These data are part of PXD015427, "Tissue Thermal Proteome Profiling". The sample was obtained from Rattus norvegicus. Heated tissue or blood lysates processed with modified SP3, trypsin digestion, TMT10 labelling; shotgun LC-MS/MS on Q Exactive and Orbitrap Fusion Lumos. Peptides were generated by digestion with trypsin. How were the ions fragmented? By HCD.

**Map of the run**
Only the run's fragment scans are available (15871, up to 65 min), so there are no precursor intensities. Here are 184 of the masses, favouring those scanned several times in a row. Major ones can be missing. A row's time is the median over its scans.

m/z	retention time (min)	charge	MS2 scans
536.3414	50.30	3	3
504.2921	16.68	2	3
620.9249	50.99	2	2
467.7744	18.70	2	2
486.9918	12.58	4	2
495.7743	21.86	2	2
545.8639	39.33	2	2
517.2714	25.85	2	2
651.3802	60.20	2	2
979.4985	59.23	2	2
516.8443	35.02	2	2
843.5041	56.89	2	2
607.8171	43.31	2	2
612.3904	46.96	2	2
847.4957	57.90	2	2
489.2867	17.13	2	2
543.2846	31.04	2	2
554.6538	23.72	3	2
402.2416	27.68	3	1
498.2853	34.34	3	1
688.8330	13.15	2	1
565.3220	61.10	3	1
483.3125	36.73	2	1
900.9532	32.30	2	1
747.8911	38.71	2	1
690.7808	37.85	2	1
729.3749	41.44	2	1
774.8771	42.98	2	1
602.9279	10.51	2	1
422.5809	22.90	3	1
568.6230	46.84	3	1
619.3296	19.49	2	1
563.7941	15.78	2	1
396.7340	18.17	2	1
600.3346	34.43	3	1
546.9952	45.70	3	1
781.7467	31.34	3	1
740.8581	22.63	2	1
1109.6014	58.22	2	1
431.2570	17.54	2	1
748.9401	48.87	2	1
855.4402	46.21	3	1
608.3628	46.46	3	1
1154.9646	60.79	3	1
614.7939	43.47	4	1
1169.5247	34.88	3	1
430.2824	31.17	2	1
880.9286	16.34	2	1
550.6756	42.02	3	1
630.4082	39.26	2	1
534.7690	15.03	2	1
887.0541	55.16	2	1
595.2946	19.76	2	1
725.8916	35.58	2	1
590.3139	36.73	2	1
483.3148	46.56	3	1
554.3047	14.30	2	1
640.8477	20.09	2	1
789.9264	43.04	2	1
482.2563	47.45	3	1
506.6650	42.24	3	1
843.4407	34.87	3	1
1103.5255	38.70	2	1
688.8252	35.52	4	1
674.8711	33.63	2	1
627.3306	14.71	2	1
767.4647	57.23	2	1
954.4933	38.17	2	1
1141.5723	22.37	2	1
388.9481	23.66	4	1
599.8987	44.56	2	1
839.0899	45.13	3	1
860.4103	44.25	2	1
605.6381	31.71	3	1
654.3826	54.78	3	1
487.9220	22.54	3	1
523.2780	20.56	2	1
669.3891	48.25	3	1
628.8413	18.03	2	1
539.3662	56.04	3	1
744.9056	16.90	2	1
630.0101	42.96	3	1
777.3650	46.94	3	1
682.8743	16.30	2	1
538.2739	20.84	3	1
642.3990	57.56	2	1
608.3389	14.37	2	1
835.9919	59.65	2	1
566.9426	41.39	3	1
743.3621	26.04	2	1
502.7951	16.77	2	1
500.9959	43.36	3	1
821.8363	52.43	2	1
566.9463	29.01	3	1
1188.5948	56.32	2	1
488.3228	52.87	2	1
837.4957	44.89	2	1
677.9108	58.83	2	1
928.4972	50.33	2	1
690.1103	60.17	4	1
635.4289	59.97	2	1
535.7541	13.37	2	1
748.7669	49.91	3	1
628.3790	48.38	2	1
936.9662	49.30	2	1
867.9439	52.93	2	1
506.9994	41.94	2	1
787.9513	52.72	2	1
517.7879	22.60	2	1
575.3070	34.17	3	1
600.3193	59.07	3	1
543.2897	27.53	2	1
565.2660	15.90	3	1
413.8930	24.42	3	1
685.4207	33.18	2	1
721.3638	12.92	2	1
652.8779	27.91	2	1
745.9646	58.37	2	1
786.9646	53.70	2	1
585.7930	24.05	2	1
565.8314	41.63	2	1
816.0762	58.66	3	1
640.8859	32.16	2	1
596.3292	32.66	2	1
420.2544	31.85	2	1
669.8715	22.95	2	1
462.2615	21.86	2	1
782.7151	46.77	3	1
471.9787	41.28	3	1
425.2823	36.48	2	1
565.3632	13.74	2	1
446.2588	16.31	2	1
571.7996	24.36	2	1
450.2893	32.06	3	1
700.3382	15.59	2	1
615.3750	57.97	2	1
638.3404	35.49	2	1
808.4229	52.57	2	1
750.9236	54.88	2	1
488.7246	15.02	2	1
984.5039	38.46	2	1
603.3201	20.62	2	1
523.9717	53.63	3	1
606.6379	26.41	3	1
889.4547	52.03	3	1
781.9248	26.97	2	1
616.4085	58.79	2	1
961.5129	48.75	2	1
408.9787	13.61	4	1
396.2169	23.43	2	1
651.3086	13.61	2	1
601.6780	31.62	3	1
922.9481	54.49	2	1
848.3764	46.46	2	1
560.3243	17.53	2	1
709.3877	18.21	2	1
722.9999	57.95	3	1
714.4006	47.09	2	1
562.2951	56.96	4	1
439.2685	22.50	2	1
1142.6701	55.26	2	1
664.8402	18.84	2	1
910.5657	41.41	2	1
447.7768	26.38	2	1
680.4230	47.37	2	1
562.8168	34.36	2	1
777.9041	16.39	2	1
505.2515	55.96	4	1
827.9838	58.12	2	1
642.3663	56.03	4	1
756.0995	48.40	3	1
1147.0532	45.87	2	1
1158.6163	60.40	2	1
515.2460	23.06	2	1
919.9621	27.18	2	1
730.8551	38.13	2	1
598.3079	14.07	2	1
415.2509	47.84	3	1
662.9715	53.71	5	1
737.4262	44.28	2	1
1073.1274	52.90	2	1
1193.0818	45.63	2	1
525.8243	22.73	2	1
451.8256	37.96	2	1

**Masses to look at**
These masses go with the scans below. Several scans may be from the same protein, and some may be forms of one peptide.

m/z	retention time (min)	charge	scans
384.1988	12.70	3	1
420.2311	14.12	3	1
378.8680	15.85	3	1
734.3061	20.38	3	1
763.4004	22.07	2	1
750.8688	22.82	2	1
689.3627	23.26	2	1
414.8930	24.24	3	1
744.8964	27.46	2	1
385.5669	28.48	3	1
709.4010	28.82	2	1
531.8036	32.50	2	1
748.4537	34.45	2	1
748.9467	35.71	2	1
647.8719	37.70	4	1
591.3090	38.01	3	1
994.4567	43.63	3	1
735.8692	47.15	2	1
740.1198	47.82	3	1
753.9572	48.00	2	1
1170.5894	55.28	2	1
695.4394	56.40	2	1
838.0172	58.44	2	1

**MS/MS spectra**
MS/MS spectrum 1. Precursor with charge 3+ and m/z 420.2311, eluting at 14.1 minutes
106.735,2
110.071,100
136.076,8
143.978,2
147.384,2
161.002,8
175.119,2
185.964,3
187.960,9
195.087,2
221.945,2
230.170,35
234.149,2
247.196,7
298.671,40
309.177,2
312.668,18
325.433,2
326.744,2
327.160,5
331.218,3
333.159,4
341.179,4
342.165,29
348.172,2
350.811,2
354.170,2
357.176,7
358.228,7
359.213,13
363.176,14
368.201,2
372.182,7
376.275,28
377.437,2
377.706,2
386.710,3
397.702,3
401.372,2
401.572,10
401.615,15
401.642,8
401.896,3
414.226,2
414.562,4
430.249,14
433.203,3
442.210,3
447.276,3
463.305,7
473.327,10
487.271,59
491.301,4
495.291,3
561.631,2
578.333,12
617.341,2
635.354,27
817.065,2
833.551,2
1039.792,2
Proposed peptide: (tmt)-EAGHGSDK(tmt), 99%
Fragment ions: H immonium at 110.071; int. GH at 195.087; tag ion at 230.170; y4-H2O^2+ at 309.177; b4^2+ at 312.668; a1 at 331.218; b5^2+ at 341.179; b1 at 359.213; y1 at 376.275; y5-H2O^2+ at 377.706; y5^2+ at 386.710; precursor-H2O^3+ at 414.226; precursor-H2O^3+ isotope at 414.562; b2 at 430.249; b7-H2O^2+ at 433.203; b7^2+ at 442.210; b3 at 487.271; y2 at 491.301; y3 at 578.333; y4-H2O at 617.341; y4 at 635.354

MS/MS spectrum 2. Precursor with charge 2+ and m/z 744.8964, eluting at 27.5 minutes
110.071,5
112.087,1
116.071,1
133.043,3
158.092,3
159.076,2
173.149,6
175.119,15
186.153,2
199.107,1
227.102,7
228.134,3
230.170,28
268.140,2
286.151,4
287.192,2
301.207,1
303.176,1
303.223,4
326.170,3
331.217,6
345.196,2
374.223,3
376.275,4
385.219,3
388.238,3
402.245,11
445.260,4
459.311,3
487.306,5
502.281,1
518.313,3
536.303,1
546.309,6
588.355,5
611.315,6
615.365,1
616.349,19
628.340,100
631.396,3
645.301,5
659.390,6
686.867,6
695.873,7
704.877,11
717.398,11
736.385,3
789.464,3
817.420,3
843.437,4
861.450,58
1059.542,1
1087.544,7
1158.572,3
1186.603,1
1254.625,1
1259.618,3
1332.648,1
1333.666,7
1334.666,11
Proposed peptide: (tmt)-TGGTLSDPEVQR, 99%
Fragment ions: R-NH3 immonium at 112.087; y1-NH3 at 158.092; int. GT at 159.076; y1 at 175.119; int. PE-CO at 199.107; int. PE at 227.102; int. VQ at 228.134; tag ion at 230.170; y2-NH3 at 286.151; y2 at 303.176; a1 at 303.223; int. PEV at 326.170; b1 at 331.217; y3-NH3 at 385.219; b2 at 388.238; y3 at 402.245; b3 at 445.260; a4 at 518.313; b4 at 546.309; y5-NH3 at 611.315; y5 at 628.340; a5 at 631.396; b5 at 659.390; precursor-NH3^2+ at 736.385; b7-H2O at 843.437; b7 at 861.450; a9 at 1059.542; b9 at 1087.544; y11 at 1158.572; b10 at 1186.603

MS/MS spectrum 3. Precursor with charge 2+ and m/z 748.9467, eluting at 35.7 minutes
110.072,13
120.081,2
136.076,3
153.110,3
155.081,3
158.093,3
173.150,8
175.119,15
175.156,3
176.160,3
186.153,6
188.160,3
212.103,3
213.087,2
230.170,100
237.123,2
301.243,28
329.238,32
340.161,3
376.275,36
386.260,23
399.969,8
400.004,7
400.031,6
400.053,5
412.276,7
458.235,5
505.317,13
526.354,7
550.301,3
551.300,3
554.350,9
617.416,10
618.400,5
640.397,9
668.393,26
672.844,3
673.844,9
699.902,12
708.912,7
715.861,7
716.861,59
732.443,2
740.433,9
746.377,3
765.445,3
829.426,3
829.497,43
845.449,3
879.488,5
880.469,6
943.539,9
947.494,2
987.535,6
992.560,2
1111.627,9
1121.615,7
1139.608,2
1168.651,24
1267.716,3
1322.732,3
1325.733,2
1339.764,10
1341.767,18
Proposed peptide: (tmt)-VGPANPNLQ(deam)K(tmt), 99%
Fragment ions: int. GP at 155.081; int. NP at 212.103; tag ion at 230.170; a1 at 301.243; b1 at 329.238; int. GPAN at 340.161; y1 at 376.275; b2 at 386.260; y2 at 505.317; a4 at 526.354; b4 at 554.350; y3 at 618.400; a5 at 640.397; b5 at 668.393; y4 at 732.443; precursor-NH3^2+ at 740.433; b6 at 765.445; y5 at 829.497; b7 at 879.488; y6 at 943.539; y8 at 1111.627; b9 at 1121.615; y9 at 1168.651

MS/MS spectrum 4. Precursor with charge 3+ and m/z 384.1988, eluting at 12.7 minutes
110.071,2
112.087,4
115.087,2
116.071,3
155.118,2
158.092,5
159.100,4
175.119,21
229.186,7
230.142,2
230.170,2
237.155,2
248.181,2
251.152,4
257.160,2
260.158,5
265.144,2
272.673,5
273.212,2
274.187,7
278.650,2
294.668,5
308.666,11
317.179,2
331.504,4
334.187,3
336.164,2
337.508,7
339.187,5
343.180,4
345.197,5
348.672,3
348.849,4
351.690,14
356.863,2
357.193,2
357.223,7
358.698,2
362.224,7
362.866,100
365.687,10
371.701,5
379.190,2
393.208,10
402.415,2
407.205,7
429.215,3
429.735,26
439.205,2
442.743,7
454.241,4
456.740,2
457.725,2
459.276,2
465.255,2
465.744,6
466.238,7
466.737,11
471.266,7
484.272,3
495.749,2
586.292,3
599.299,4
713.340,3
Proposed peptide: (tmt)-DRDNM(ox)VR, 99%
Fragment ions: R-NH3 immonium at 112.087; y1-NH3 at 158.092; y1 at 175.119; tag ion at 230.170; b2^2+ at 251.152; y2-NH3 at 257.160; y2 at 274.187; b3^2+ at 308.666; b1 at 345.197; y3-CH4SO at 357.223; precursor-CH4SO^3+ at 362.866; b4^2+ at 365.687; b5^2+ at 439.205; y4-CH4SO at 471.266; b2-NH3 at 484.272; y5-CH4SO at 586.292; b3-NH3 at 599.299; b4-NH3 at 713.340

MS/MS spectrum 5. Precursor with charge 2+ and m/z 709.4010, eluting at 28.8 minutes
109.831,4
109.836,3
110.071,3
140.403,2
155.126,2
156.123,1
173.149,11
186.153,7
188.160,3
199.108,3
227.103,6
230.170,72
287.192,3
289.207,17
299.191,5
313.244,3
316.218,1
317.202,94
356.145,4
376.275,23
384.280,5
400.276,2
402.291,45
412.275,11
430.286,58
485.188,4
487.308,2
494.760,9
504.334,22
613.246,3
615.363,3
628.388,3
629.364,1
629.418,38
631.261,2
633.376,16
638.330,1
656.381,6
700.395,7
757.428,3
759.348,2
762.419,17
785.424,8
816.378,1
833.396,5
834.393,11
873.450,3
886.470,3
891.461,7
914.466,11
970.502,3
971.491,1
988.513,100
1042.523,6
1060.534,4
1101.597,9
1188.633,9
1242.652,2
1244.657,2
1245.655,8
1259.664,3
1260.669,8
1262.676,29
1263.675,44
Proposed peptide: (tmt)-SIPEEEQK(tmt), 99%
Fragment ions: int. PE-CO at 199.108; int. PE at 227.103; tag ion at 230.170; a1 at 289.207; b1 at 317.202; int. PEE at 356.145; y1 at 376.275; a2 at 402.291; b2-H2O at 412.275; b2 at 430.286; int. PEEE at 485.188; y2-NH3 at 487.308; y6^2+ at 494.760; y2 at 504.334; int. PEEEQ at 613.246; y3-H2O at 615.363; a4 at 628.388; y3 at 633.376; b4 at 656.381; precursor-H2O^2+ at 700.395; a5 at 757.428; y4 at 762.419; b5 at 785.424; y5-H2O at 873.450; a6 at 886.470; y5 at 891.461; b6 at 914.466; y6-H2O at 970.502; y6-NH3 at 971.491; y6 at 988.513; b7 at 1042.523; y7 at 1101.597

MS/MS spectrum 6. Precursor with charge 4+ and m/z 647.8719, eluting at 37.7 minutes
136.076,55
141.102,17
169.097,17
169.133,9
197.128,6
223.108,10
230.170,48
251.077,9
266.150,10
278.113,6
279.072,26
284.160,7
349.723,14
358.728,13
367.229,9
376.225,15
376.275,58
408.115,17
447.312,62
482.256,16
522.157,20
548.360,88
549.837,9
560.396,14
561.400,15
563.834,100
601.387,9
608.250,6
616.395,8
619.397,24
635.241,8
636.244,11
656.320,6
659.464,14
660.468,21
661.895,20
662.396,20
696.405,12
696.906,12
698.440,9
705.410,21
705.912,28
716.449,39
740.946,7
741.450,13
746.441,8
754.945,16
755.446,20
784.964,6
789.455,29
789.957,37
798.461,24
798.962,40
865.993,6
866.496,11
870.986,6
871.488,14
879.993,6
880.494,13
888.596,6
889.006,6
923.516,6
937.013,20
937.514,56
Proposed peptide: (tmt)-HDSSLK(tmt)PVSVSYNPATAK(tmt), 99%
Fragment ions: Y immonium at 136.076; int. PA-CO at 141.102; int. PA at 169.097; int. PV-CO at 169.133; int. PV at 197.128; tag ion at 230.170; int. PVS-H2O at 266.150; int. YN at 278.113; int. PVS at 284.160; y5-H2O^2+ at 349.723; y5^2+ at 358.728; b1 at 367.229; b6^3+ at 376.225; y1 at 376.275; y2 at 447.312; b2 at 482.256; y3 at 548.360; b6^2+ at 563.834; y4-H2O at 601.387; y4 at 619.397; b4 at 656.320; b8^2+ at 661.895; b8^2+ isotope at 662.396; b9-H2O^2+ at 696.405; b9-H2O^2+ isotope at 696.906; y5-H2O at 698.440; b9^2+ at 705.410; b9^2+ isotope at 705.912; y5 at 716.449; b10^2+ at 754.945; b10^2+ isotope at 755.446; b11-H2O^2+ at 789.455; b11-H2O^2+ isotope at 789.957; b11^2+ at 798.461; b11^2+ isotope at 798.962; b12-H2O^2+ at 870.986; b12^2+ at 879.993; b13^2+ at 937.013

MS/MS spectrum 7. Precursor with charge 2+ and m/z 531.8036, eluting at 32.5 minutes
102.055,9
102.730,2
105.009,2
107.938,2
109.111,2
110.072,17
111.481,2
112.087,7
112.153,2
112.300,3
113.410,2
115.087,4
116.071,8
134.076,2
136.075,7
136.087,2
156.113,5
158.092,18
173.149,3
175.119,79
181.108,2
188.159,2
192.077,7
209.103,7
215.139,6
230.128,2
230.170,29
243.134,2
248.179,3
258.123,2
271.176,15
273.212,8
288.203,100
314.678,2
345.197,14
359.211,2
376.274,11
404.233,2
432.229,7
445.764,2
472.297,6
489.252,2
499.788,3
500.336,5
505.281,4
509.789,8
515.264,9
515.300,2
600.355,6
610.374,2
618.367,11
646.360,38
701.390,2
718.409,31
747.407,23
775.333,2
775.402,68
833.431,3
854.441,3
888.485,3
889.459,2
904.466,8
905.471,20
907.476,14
Proposed peptide: (tmt)-DSTLEIR, 40%
Fragment ions: E immonium at 102.055; R-NH3 immonium at 112.087; y1-NH3 at 158.092; y1 at 175.119; int. TL at 215.139; tag ion at 230.170; int. LE at 243.134; y2-NH3 at 271.176; y2 at 288.203; b1 at 345.197; a2 at 404.233; b2 at 432.229; a3 at 505.281; b3-H2O at 515.264; a4 at 618.367; b4 at 646.360; y6 at 718.409; a5 at 747.407; b5 at 775.402; b6 at 888.485

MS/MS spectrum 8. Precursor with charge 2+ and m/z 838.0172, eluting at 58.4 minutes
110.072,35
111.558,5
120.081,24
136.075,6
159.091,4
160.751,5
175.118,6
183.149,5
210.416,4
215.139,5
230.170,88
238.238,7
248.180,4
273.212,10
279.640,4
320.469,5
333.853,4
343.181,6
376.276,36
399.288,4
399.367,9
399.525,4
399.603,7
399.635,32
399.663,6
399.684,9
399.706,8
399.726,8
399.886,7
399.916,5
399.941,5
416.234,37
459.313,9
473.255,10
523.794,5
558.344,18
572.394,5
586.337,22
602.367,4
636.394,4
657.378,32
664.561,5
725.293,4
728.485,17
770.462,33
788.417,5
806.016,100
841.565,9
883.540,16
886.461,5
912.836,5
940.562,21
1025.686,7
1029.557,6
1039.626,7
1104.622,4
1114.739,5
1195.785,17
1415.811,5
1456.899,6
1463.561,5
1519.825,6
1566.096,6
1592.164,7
Proposed peptide: (tmt)-ADGLAIIGVLM(ox)K(tmt), 99%
Fragment ions: tag ion at 230.170; a1 at 273.212; y1 at 376.276; b2 at 416.234; y2-CH4SO at 459.313; b3 at 473.255; a4 at 558.344; y3-CH4SO at 572.394; b4 at 586.337; y3 at 636.394; b5 at 657.378; y5-CH4SO at 728.485; b6 at 770.462; precursor-CH4SO^2+ at 806.016; y6-CH4SO at 841.565; b7 at 883.540; b8 at 940.562; y8-CH4SO at 1025.686; b9 at 1039.626

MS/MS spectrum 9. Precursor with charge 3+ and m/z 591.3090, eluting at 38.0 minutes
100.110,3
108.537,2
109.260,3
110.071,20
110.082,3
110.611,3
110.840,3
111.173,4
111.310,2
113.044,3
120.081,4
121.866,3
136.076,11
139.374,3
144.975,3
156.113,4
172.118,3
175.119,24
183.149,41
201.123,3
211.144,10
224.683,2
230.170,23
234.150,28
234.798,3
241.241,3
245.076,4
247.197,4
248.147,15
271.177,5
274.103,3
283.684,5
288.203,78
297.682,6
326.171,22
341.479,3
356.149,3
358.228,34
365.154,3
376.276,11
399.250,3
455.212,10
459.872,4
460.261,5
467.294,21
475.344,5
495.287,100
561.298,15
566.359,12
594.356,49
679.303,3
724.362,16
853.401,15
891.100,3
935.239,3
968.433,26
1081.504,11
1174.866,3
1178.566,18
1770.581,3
Proposed peptide: (tmt)-QHVPLDEYSAN(deam)LR, 99%
Fragment ions: H immonium at 110.071; Y immonium at 136.076; y1 at 175.119; int. PL-CO at 183.149; int. PL at 211.144; tag ion at 230.170; int. DE at 245.076; b2^2+ at 248.147; y2-NH3 at 271.177; int. SAN(deam) at 274.103; y2 at 288.203; b3^2+ at 297.682; int. PLD at 326.171; b1 at 358.228; int. PLDE at 455.212; b6^2+ at 460.261; a2 at 467.294; b2 at 495.287; y5 at 561.298; a3 at 566.359; b3 at 594.356; y6 at 724.362; y7 at 853.401; y8 at 968.433; y10 at 1178.566

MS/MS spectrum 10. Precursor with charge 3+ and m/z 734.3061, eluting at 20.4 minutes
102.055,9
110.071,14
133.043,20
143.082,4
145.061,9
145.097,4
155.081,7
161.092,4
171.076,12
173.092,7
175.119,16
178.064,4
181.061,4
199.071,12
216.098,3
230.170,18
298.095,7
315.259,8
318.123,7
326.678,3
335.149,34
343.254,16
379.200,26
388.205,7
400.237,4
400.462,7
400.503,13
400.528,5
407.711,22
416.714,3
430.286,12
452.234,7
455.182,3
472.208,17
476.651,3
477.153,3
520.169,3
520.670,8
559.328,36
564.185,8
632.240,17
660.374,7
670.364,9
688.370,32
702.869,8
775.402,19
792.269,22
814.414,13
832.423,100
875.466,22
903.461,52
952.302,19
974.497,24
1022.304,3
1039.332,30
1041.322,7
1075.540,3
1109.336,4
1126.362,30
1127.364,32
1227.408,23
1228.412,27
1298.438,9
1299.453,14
Proposed peptide: (tmt)-LSEESGAATSSC(cam)C(cam)C(cam)HC(cam)R, 99%
Fragment ions: E immonium at 102.055; H immonium at 110.071; C(cam) immonium at 133.043; int. AA at 143.082; int. SG at 145.061; int. AT-CO at 145.097; int. AT-H2O at 155.081; int. AT at 173.092; y1 at 175.119; int. SGA at 216.098; tag ion at 230.170; int. C(cam)H at 298.095; a1 at 315.259; y2-NH3 at 318.123; y2 at 335.149; b1 at 343.254; b2 at 430.286; y3-NH3 at 455.182; y3 at 472.208; y6^2+ at 476.651; y6^2+ isotope at 477.153; y7^2+ at 520.169; b3 at 559.328; y4 at 632.240; a4 at 660.374; b4-H2O at 670.364; b4 at 688.370; b5 at 775.402; y5 at 792.269; b6-H2O at 814.414; b6 at 832.423; a7 at 875.466; b7 at 903.461; y6 at 952.302; b8 at 974.497; y7-NH3 at 1022.304; y7 at 1039.332; b9 at 1075.540; y8-NH3 at 1109.336; y8 at 1126.362; y8 isotope at 1127.364; y9 at 1227.408; y9 isotope at 1228.412; y10 at 1298.438

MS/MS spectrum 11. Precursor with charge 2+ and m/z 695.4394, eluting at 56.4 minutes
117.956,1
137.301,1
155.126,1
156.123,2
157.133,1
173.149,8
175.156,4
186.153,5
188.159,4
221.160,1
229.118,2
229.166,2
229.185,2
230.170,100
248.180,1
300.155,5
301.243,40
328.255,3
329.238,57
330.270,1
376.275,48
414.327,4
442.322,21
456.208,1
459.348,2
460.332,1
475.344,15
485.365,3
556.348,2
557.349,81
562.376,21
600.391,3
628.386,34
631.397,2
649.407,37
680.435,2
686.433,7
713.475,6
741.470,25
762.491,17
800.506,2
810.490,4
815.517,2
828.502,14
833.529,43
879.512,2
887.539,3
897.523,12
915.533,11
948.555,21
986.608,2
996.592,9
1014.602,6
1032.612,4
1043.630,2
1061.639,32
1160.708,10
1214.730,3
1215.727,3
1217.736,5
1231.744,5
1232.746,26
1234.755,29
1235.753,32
Proposed peptide: (tmt)-VLDALSSVK(tmt), 99%
Fragment ions: int. LD at 229.118; tag ion at 230.170; int. LDA at 300.155; a1 at 301.243; b1 at 329.238; y1 at 376.275; a2 at 414.327; b2 at 442.322; y2 at 475.344; b3 at 557.349; y3 at 562.376; a4 at 600.391; b4 at 628.386; y4-H2O at 631.397; y4 at 649.407; precursor-H2O^2+ at 686.433; a5 at 713.475; b5 at 741.470; y5 at 762.491; a6 at 800.506; b6-H2O at 810.490; y6-H2O at 815.517; b6 at 828.502; y6 at 833.529; a7 at 887.539; b7-H2O at 897.523; b7 at 915.533; y7 at 948.555; a8 at 986.608; b8-H2O at 996.592; b8 at 1014.602; y8-H2O at 1043.630; y8 at 1061.639

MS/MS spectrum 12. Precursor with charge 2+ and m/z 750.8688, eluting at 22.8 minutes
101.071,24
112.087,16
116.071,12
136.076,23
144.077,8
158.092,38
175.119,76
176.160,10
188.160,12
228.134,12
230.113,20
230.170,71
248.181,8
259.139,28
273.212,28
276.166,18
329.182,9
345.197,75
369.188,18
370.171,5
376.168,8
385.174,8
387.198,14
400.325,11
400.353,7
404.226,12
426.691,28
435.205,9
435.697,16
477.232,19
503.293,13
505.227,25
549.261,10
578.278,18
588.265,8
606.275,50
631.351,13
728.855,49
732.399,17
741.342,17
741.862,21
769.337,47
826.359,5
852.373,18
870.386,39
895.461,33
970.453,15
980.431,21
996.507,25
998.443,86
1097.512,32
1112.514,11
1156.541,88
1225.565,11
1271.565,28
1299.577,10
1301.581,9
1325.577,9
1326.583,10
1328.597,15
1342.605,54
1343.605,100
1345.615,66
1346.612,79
Proposed peptide: (tmt)-N(deam)C(cam)TYTQVQTR, 99%
Fragment ions: Q immonium at 101.071; R-NH3 immonium at 112.087; Y immonium at 136.076; y1-NH3 at 158.092; y1 at 175.119; int. QV at 228.134; int. TQ at 230.113; tag ion at 230.170; y2-NH3 at 259.139; y2 at 276.166; int. TQV at 329.182; b1 at 345.197; y3-NH3 at 387.198; y3 at 404.226; a2 at 477.232; y4 at 503.293; b2 at 505.227; a3 at 578.278; b3-H2O at 588.265; b3 at 606.275; y5 at 631.351; y6 at 732.399; a4 at 741.342; precursor-H2O^2+ at 741.862; b4 at 769.337; b5-H2O at 852.373; b5 at 870.386; y7 at 895.461; a6 at 970.453; b6-H2O at 980.431; y8 at 996.507; b6 at 998.443; b7 at 1097.512; y9 at 1156.541; b8 at 1225.565

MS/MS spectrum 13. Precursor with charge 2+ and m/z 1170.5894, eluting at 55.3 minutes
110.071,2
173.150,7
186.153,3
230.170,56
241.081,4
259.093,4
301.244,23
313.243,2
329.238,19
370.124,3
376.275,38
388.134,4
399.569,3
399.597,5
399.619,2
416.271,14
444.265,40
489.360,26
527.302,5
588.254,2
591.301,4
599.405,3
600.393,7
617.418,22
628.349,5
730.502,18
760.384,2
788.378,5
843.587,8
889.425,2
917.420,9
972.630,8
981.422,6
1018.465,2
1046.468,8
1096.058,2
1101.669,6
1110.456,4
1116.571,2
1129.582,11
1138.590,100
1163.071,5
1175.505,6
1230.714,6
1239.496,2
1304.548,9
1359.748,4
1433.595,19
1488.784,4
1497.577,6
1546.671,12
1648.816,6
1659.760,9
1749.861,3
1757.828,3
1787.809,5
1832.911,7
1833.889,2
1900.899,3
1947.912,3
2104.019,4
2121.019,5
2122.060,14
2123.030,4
Proposed peptide: (tmt)-VDM(ox)TC(cam)EEEEELLQLK(tmt), 99%
Fragment ions: tag ion at 230.170; int. EE-H2O at 241.081; int. EE at 259.093; a1 at 301.244; b1 at 329.238; int. EEE-H2O at 370.124; y1 at 376.275; int. EEE at 388.134; a2 at 416.271; b2 at 444.265; y2 at 489.360; b3-CH4SO at 527.302; b3 at 591.301; y3-H2O at 599.405; y3-NH3 at 600.393; y3 at 617.418; b4-CH4SO at 628.349; y4 at 730.502; b5-CH4SO at 788.378; y5 at 843.587; b6-CH4SO at 917.420; y6 at 972.630; b6 at 981.422; b7-CH4SO at 1046.468; y7 at 1101.669; b7 at 1110.456; precursor-CH4SO^2+ at 1138.590; b8-CH4SO at 1175.505; y8 at 1230.714; b8 at 1239.496; b9-CH4SO at 1304.548; y9 at 1359.748; b10-CH4SO at 1433.595; b11-CH4SO at 1546.671; y11 at 1648.816; b12-CH4SO at 1659.760; b13-CH4SO at 1787.809; y13-CH4SO at 1832.911; b14-CH4SO at 1900.899

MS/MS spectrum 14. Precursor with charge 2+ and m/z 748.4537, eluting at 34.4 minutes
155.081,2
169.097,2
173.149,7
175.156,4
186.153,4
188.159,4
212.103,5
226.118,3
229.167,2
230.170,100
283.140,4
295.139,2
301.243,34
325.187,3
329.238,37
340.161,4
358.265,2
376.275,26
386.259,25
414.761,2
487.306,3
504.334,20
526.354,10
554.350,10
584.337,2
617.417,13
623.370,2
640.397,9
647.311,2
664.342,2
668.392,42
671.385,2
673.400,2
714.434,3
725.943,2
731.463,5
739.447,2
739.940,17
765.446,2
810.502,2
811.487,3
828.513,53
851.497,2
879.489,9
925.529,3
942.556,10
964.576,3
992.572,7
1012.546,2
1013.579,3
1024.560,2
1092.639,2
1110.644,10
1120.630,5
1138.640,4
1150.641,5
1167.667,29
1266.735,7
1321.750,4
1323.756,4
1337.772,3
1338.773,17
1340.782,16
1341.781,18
Compared with scan 3, the neutral mass is about 0.99 Da lighter. Recurring here: that scan's b1, b2, b4, b5, b6, b7 and y1. Moved by the same mass: that scan's b9 to 1120.630, y2 to 504.334, y3 to 617.417, y4 to 731.463, y5 to 828.513.
Proposed peptide: (tmt)-VGPANPNLQK(tmt), 99%
Fragment ions: int. GP at 155.081; int. PA at 169.097; int. NP at 212.103; int. GPA at 226.118; tag ion at 230.170; int. PAN at 283.140; a1 at 301.243; int. PNL at 325.187; b1 at 329.238; int. GPAN at 340.161; a2 at 358.265; y1 at 376.275; b2 at 386.259; y5^2+ at 414.761; y2-NH3 at 487.306; y2 at 504.334; a4 at 526.354; b4 at 554.350; y9^2+ at 584.337; y3 at 617.417; a5 at 640.397; b5 at 668.392; y4-NH3 at 714.434; y4 at 731.463; precursor-H2O^2+ at 739.447; precursor-NH3^2+ at 739.940; b6 at 765.446; y5-NH3 at 811.487; y5 at 828.513; a7 at 851.497; b7 at 879.489; y6-NH3 at 925.529; y6 at 942.556; a8 at 964.576; b8 at 992.572; a9 at 1092.639; y8 at 1110.644; b9 at 1120.630; y9-NH3 at 1150.641; y9 at 1167.667

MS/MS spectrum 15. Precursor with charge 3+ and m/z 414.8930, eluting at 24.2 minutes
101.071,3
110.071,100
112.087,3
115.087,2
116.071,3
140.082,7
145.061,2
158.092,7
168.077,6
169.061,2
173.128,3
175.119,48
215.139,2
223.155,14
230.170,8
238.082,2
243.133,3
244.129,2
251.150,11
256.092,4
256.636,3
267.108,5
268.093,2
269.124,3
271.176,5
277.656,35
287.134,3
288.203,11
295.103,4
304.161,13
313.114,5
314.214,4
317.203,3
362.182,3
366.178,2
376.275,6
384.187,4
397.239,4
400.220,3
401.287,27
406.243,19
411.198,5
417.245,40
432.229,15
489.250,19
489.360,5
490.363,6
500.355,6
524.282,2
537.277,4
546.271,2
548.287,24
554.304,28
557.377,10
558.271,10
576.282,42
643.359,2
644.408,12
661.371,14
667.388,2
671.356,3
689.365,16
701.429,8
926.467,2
Proposed peptide: (tmt)-SDGSLHIER, 99%
Fragment ions: H immonium at 110.071; R-NH3 immonium at 112.087; int. GS at 145.061; y1-NH3 at 158.092; y1 at 175.119; int. IE-CO at 215.139; int. LH-CO at 223.155; tag ion at 230.170; int. IE at 243.133; int. LH at 251.150; y4^2+ at 277.656; y2-NH3 at 287.134; y2 at 304.161; b1 at 317.203; y3-NH3 at 400.220; y3 at 417.245; b2 at 432.229; b3 at 489.250; y4-NH3 at 537.277; a4 at 548.287; y4 at 554.304; b4-H2O at 558.271; b4 at 576.282; a5 at 661.371; y5 at 667.388; b5-H2O at 671.356; b5 at 689.365; y8 at 926.467

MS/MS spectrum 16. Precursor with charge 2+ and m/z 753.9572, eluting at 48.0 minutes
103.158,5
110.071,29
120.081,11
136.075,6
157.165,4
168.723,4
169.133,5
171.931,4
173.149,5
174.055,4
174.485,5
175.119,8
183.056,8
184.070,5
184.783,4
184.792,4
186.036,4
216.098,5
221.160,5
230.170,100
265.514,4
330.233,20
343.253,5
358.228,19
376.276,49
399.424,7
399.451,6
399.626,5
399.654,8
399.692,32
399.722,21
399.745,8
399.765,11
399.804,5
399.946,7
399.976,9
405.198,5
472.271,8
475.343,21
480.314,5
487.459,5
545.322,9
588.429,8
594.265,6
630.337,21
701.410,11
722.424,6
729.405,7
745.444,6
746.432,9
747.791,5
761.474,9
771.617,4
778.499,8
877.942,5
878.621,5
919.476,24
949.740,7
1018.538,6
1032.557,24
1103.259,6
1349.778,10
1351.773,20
Proposed peptide: (tmt)-QNTGVW(kyn)LVK(tmt), 90%
Fragment ions: tag ion at 230.170; a1 at 330.233; b1 at 358.228; y1 at 376.276; b2 at 472.271; y2 at 475.343; a3 at 545.322; y3 at 588.429; b4 at 630.337; a5 at 701.410; b5 at 729.405; precursor-NH3^2+ at 745.444; y4-NH3 at 761.474; y4 at 778.499; b6 at 919.476; b7 at 1032.557

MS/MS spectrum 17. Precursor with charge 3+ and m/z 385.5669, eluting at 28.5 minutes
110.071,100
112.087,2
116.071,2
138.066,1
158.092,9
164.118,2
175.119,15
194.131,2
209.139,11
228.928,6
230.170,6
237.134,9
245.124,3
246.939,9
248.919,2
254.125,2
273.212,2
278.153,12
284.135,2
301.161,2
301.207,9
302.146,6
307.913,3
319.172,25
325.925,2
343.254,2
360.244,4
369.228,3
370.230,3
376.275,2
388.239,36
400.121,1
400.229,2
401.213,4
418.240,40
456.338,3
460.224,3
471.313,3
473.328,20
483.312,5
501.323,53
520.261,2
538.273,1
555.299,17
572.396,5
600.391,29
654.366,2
Proposed peptide: unknown

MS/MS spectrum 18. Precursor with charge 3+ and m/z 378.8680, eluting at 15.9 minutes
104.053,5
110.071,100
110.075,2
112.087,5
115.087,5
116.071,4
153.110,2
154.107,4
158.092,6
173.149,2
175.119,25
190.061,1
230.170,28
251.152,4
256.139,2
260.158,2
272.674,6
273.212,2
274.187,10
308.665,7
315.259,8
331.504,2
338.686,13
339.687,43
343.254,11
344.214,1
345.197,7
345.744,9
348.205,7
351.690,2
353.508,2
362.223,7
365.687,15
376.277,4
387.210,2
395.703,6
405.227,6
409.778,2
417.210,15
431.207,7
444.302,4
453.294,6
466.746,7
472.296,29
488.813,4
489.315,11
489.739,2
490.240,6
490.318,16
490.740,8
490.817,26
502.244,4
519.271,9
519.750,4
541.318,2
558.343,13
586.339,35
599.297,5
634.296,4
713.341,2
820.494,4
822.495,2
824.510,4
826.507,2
Relative to scan 4, this peptide measures about 15.99 Da lighter. Recurring here: that scan's b1, b2^2+, b3^2+, b4^2+, y1 and y2. Moved by the same mass, divided by the ion's charge: that scan's b5^2+ to 431.207.
Proposed peptide: (tmt)-DRDNMVR, 99%
Fragment ions: M immonium at 104.053; R-NH3 immonium at 112.087; y1-NH3 at 158.092; y1 at 175.119; tag ion at 230.170; b2^2+ at 251.152; y2 at 274.187; b3^2+ at 308.665; b1 at 345.197; b4^2+ at 365.687; y6^2+ at 395.703; y3 at 405.227; b5^2+ at 431.207; y4-NH3 at 502.244; y4 at 519.271; b3-NH3 at 599.297; y5 at 634.296; b4-NH3 at 713.341

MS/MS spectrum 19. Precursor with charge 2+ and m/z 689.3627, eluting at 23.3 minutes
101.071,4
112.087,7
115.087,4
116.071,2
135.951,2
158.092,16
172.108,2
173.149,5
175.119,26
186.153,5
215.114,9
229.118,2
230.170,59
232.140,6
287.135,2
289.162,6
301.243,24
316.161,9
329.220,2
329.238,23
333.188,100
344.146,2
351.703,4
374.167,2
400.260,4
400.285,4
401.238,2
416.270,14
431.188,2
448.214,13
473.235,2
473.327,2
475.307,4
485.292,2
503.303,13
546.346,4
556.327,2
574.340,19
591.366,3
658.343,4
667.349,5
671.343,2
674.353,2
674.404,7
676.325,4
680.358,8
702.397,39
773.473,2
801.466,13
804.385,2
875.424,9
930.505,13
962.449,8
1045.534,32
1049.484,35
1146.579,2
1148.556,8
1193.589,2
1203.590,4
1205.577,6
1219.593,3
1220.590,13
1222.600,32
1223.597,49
Proposed peptide: (tmt)-VSSAQVEDTGR, 99%
Fragment ions: Q immonium at 101.071; R-NH3 immonium at 112.087; y1-NH3 at 158.092; y1 at 175.119; y2-NH3 at 215.114; int. VE at 229.118; tag ion at 230.170; y2 at 232.140; int. SAQ at 287.135; a1 at 301.243; y3-NH3 at 316.161; b1 at 329.238; y3 at 333.188; int. VED at 344.146; int. SSAQ at 374.167; b2 at 416.270; y4-NH3 at 431.188; y4 at 448.214; a3 at 475.307; b3-H2O at 485.292; b3 at 503.303; a4 at 546.346; b4-H2O at 556.327; b4 at 574.340; a5 at 674.404; y6 at 676.325; precursor-H2O^2+ at 680.358; b5 at 702.397; a6 at 773.473; b6 at 801.466; y7 at 804.385; y8 at 875.424; b7 at 930.505; y9 at 962.449; b8 at 1045.534; y10 at 1049.484; b9 at 1146.579

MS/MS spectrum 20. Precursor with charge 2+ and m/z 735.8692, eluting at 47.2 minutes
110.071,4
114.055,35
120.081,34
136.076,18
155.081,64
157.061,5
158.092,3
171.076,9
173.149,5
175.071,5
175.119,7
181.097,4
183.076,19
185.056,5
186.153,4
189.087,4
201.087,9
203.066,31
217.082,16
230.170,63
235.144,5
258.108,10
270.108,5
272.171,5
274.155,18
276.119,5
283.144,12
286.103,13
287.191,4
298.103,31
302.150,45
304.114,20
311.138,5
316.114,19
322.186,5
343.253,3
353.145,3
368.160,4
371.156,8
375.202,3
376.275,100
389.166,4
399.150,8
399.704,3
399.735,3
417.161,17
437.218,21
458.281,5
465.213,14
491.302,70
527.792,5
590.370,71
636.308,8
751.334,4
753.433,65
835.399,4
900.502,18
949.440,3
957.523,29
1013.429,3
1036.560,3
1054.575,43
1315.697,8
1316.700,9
Proposed peptide: (ac)-ASDTPGFYVDK(tmt), 99%
Fragment ions: b1 at 114.055; F immonium at 120.081; Y immonium at 136.076; int. PG at 155.081; int. SD-CO at 175.071; b2-H2O at 183.076; int. SD-H2O at 185.056; int. DT-CO at 189.087; b2 at 201.087; int. SD at 203.066; int. DT at 217.082; tag ion at 230.170; int. FY-CO at 283.144; int. SDT-H2O at 286.103; b3-H2O at 298.103; int. PGF at 302.150; int. SDT at 304.114; int. FY at 311.138; b3 at 316.114; int. GFY at 368.160; int. DTPG at 371.156; y1 at 376.275; a4 at 389.166; b4-H2O at 399.150; b4 at 417.161; int. PGFY at 465.213; y2 at 491.302; y7^2+ at 527.792; y3 at 590.370; y4 at 753.433; y5 at 900.502; y6 at 957.523; y7-H2O at 1036.560; y7 at 1054.575

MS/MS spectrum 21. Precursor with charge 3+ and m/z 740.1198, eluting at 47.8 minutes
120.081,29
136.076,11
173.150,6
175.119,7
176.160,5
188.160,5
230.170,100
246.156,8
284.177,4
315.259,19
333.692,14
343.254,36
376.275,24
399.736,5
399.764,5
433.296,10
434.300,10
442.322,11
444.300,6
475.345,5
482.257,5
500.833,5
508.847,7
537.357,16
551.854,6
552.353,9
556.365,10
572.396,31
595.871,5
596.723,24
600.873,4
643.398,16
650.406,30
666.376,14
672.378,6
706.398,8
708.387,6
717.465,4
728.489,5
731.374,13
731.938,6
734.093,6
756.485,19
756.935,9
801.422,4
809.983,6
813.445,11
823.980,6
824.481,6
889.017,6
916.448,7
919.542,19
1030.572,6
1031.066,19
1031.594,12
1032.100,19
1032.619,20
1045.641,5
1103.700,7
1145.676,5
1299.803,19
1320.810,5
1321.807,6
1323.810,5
Proposed peptide: (tmt)-LVNSLYPEGSK(tmt)PVK(tmt), 99%
Fragment ions: Y immonium at 136.076; tag ion at 230.170; a1 at 315.259; b1 at 343.254; y1 at 376.275; b2 at 442.322; y2 at 475.345; y5^2+ at 508.847; y6^2+ at 537.357; b3 at 556.365; y3 at 572.396; b4 at 643.398; y8^2+ at 650.406; a5 at 728.489; y9^2+ at 731.938; b5 at 756.485; b11^2+ at 823.980; b11^2+ isotope at 824.481; y12^2+ at 889.017; b6 at 919.542; y8 at 1299.803

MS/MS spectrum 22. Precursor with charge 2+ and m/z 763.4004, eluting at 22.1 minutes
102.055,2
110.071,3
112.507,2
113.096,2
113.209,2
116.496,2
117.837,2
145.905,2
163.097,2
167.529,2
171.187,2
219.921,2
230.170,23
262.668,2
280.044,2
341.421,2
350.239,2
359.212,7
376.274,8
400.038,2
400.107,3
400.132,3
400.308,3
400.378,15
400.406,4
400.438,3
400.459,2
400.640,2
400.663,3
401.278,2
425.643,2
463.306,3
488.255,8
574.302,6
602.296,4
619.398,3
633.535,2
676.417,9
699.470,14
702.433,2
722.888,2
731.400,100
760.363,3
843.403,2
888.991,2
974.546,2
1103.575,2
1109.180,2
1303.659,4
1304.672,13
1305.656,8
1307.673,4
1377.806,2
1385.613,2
Proposed peptide: (tmt)-EENGTM(ox)GVSK(tmt), 90%
Fragment ions: E immonium at 102.055; tag ion at 230.170; b1 at 359.212; y1 at 376.274; y2 at 463.306; b2 at 488.255; a3 at 574.302; b3 at 602.296; y4 at 619.398; y5-CH4SO at 702.433; precursor-CH4SO^2+ at 731.400; b5 at 760.363; b6-CH4SO at 843.403; y8-CH4SO at 974.546

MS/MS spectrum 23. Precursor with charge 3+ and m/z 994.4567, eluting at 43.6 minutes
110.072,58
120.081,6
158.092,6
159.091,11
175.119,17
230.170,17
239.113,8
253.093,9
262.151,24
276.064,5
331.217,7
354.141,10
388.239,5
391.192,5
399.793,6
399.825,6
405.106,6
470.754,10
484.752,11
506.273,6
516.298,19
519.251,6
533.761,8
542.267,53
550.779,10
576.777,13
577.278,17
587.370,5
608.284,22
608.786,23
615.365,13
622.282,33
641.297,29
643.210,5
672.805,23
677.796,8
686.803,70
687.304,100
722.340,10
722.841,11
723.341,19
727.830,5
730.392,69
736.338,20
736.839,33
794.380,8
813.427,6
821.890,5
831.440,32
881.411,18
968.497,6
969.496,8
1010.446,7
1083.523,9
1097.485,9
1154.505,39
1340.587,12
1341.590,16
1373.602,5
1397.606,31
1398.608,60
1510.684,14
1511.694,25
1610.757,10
Proposed peptide: (tmt)-TGQVDTHDC(cam)EVLGWGSESAGFQESR, 99%
Fragment ions: H immonium at 110.072; F immonium at 120.081; y1-NH3 at 158.092; W immonium at 159.091; y1 at 175.119; tag ion at 230.170; int. TH at 239.113; int. HD at 253.093; y2 at 262.151; int. DC(cam) at 276.064; b1 at 331.217; int. DTH at 354.141; b2 at 388.239; y3 at 391.192; int. DC(cam)E at 405.106; b7^2+ at 484.752; b3 at 516.298; y4 at 519.251; b8^2+ at 542.267; a4 at 587.370; b4 at 615.365; b9^2+ at 622.282; b10-H2O^2+ at 677.796; b10^2+ at 686.803; b10^2+ isotope at 687.304; y6 at 723.341; b11-NH3^2+ at 727.830; b5 at 730.392; b11^2+ at 736.338; b11^2+ isotope at 736.839; y7 at 794.380; b6-H2O at 813.427; b6 at 831.440; y8 at 881.411; b7 at 968.497; y9 at 1010.446; b8 at 1083.523; y10 at 1097.485; y11 at 1154.505; y12 at 1340.587; y12 isotope at 1341.590; y13 at 1397.606; y14 at 1510.684

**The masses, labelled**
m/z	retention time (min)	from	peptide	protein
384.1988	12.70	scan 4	(tmt)-DRDNM(ox)VR	Atp2b4
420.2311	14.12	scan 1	(tmt)-EAGHGSDK(tmt)	Atp2b4
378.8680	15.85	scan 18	(tmt)-DRDNMVR	Atp2b4
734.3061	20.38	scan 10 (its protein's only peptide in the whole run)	(tmt)-LSEESGAATSSC(cam)C(cam)C(cam)HC(cam)R	Selenop (rests on one peptide)
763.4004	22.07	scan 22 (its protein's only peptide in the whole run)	(tmt)-EENGTM(ox)GVSK(tmt)	Thoc2 (rests on one peptide)
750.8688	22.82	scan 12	(tmt)-N(deam)C(cam)TYTQVQTR	Tcea1 (or a close relative)
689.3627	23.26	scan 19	(tmt)-VSSAQVEDTGR	Hmcn1
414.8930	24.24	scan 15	(tmt)-SDGSLHIER	Hmcn1
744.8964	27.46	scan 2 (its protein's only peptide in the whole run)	(tmt)-TGGTLSDPEVQR	Dennd1a (rests on one peptide)
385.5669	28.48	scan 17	unlabelled	-
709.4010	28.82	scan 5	(tmt)-SIPEEEQK(tmt)	Trim30d
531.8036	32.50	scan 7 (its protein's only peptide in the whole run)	(tmt)-DSTLEIR (only a guess)	P2ry10b, if the peptide is right (rests on one peptide)
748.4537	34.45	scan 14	(tmt)-VGPANPNLQK(tmt)	Ca1
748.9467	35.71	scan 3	(tmt)-VGPANPNLQ(deam)K(tmt)	Ca1
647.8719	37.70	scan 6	(tmt)-HDSSLK(tmt)PVSVSYNPATAK(tmt)	Ca1
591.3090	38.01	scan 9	(tmt)-QHVPLDEYSAN(deam)LR	Iah1
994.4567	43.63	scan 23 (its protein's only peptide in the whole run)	(tmt)-TGQVDTHDC(cam)EVLGWGSESAGFQESR	Tmem204 (rests on one peptide)
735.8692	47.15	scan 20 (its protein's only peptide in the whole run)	(ac)-ASDTPGFYVDK(tmt)	Eif2ak2 (rests on one peptide)
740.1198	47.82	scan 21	(tmt)-LVNSLYPEGSK(tmt)PVK(tmt)	Tagln
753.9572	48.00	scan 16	(tmt)-QNTGVW(kyn)LVK(tmt)	Gtf2f2
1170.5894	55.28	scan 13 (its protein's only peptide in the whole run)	(tmt)-VDM(ox)TC(cam)EEEEELLQLK(tmt)	Fkbp8 (rests on one peptide)
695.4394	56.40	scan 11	(tmt)-VLDALSSVK(tmt)	Ca1
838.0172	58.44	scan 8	(tmt)-ADGLAIIGVLM(ox)K(tmt)	Ca1

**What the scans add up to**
- Scans 1, 4 and 18: 2 peptides of Plasma membrane calcium-transporting ATPase 4 (Atp2b4, Q64542). These scans cover residues 618-624 and 1059-1066 of its 1203 residues.
- Scans 3, 6, 8, 11 and 14: 4 peptides of Carbonic anhydrase 1 (Ca1, B0BNN3). These scans cover residues 41-58 and 139-169 of its 261 residues.
- Scans 15 and 19: 2 peptides of Hemicentin 1 (Hmcn1, F1M4Q3). These scans cover residues 941-949 and 3586-3596 of its 5635 residues.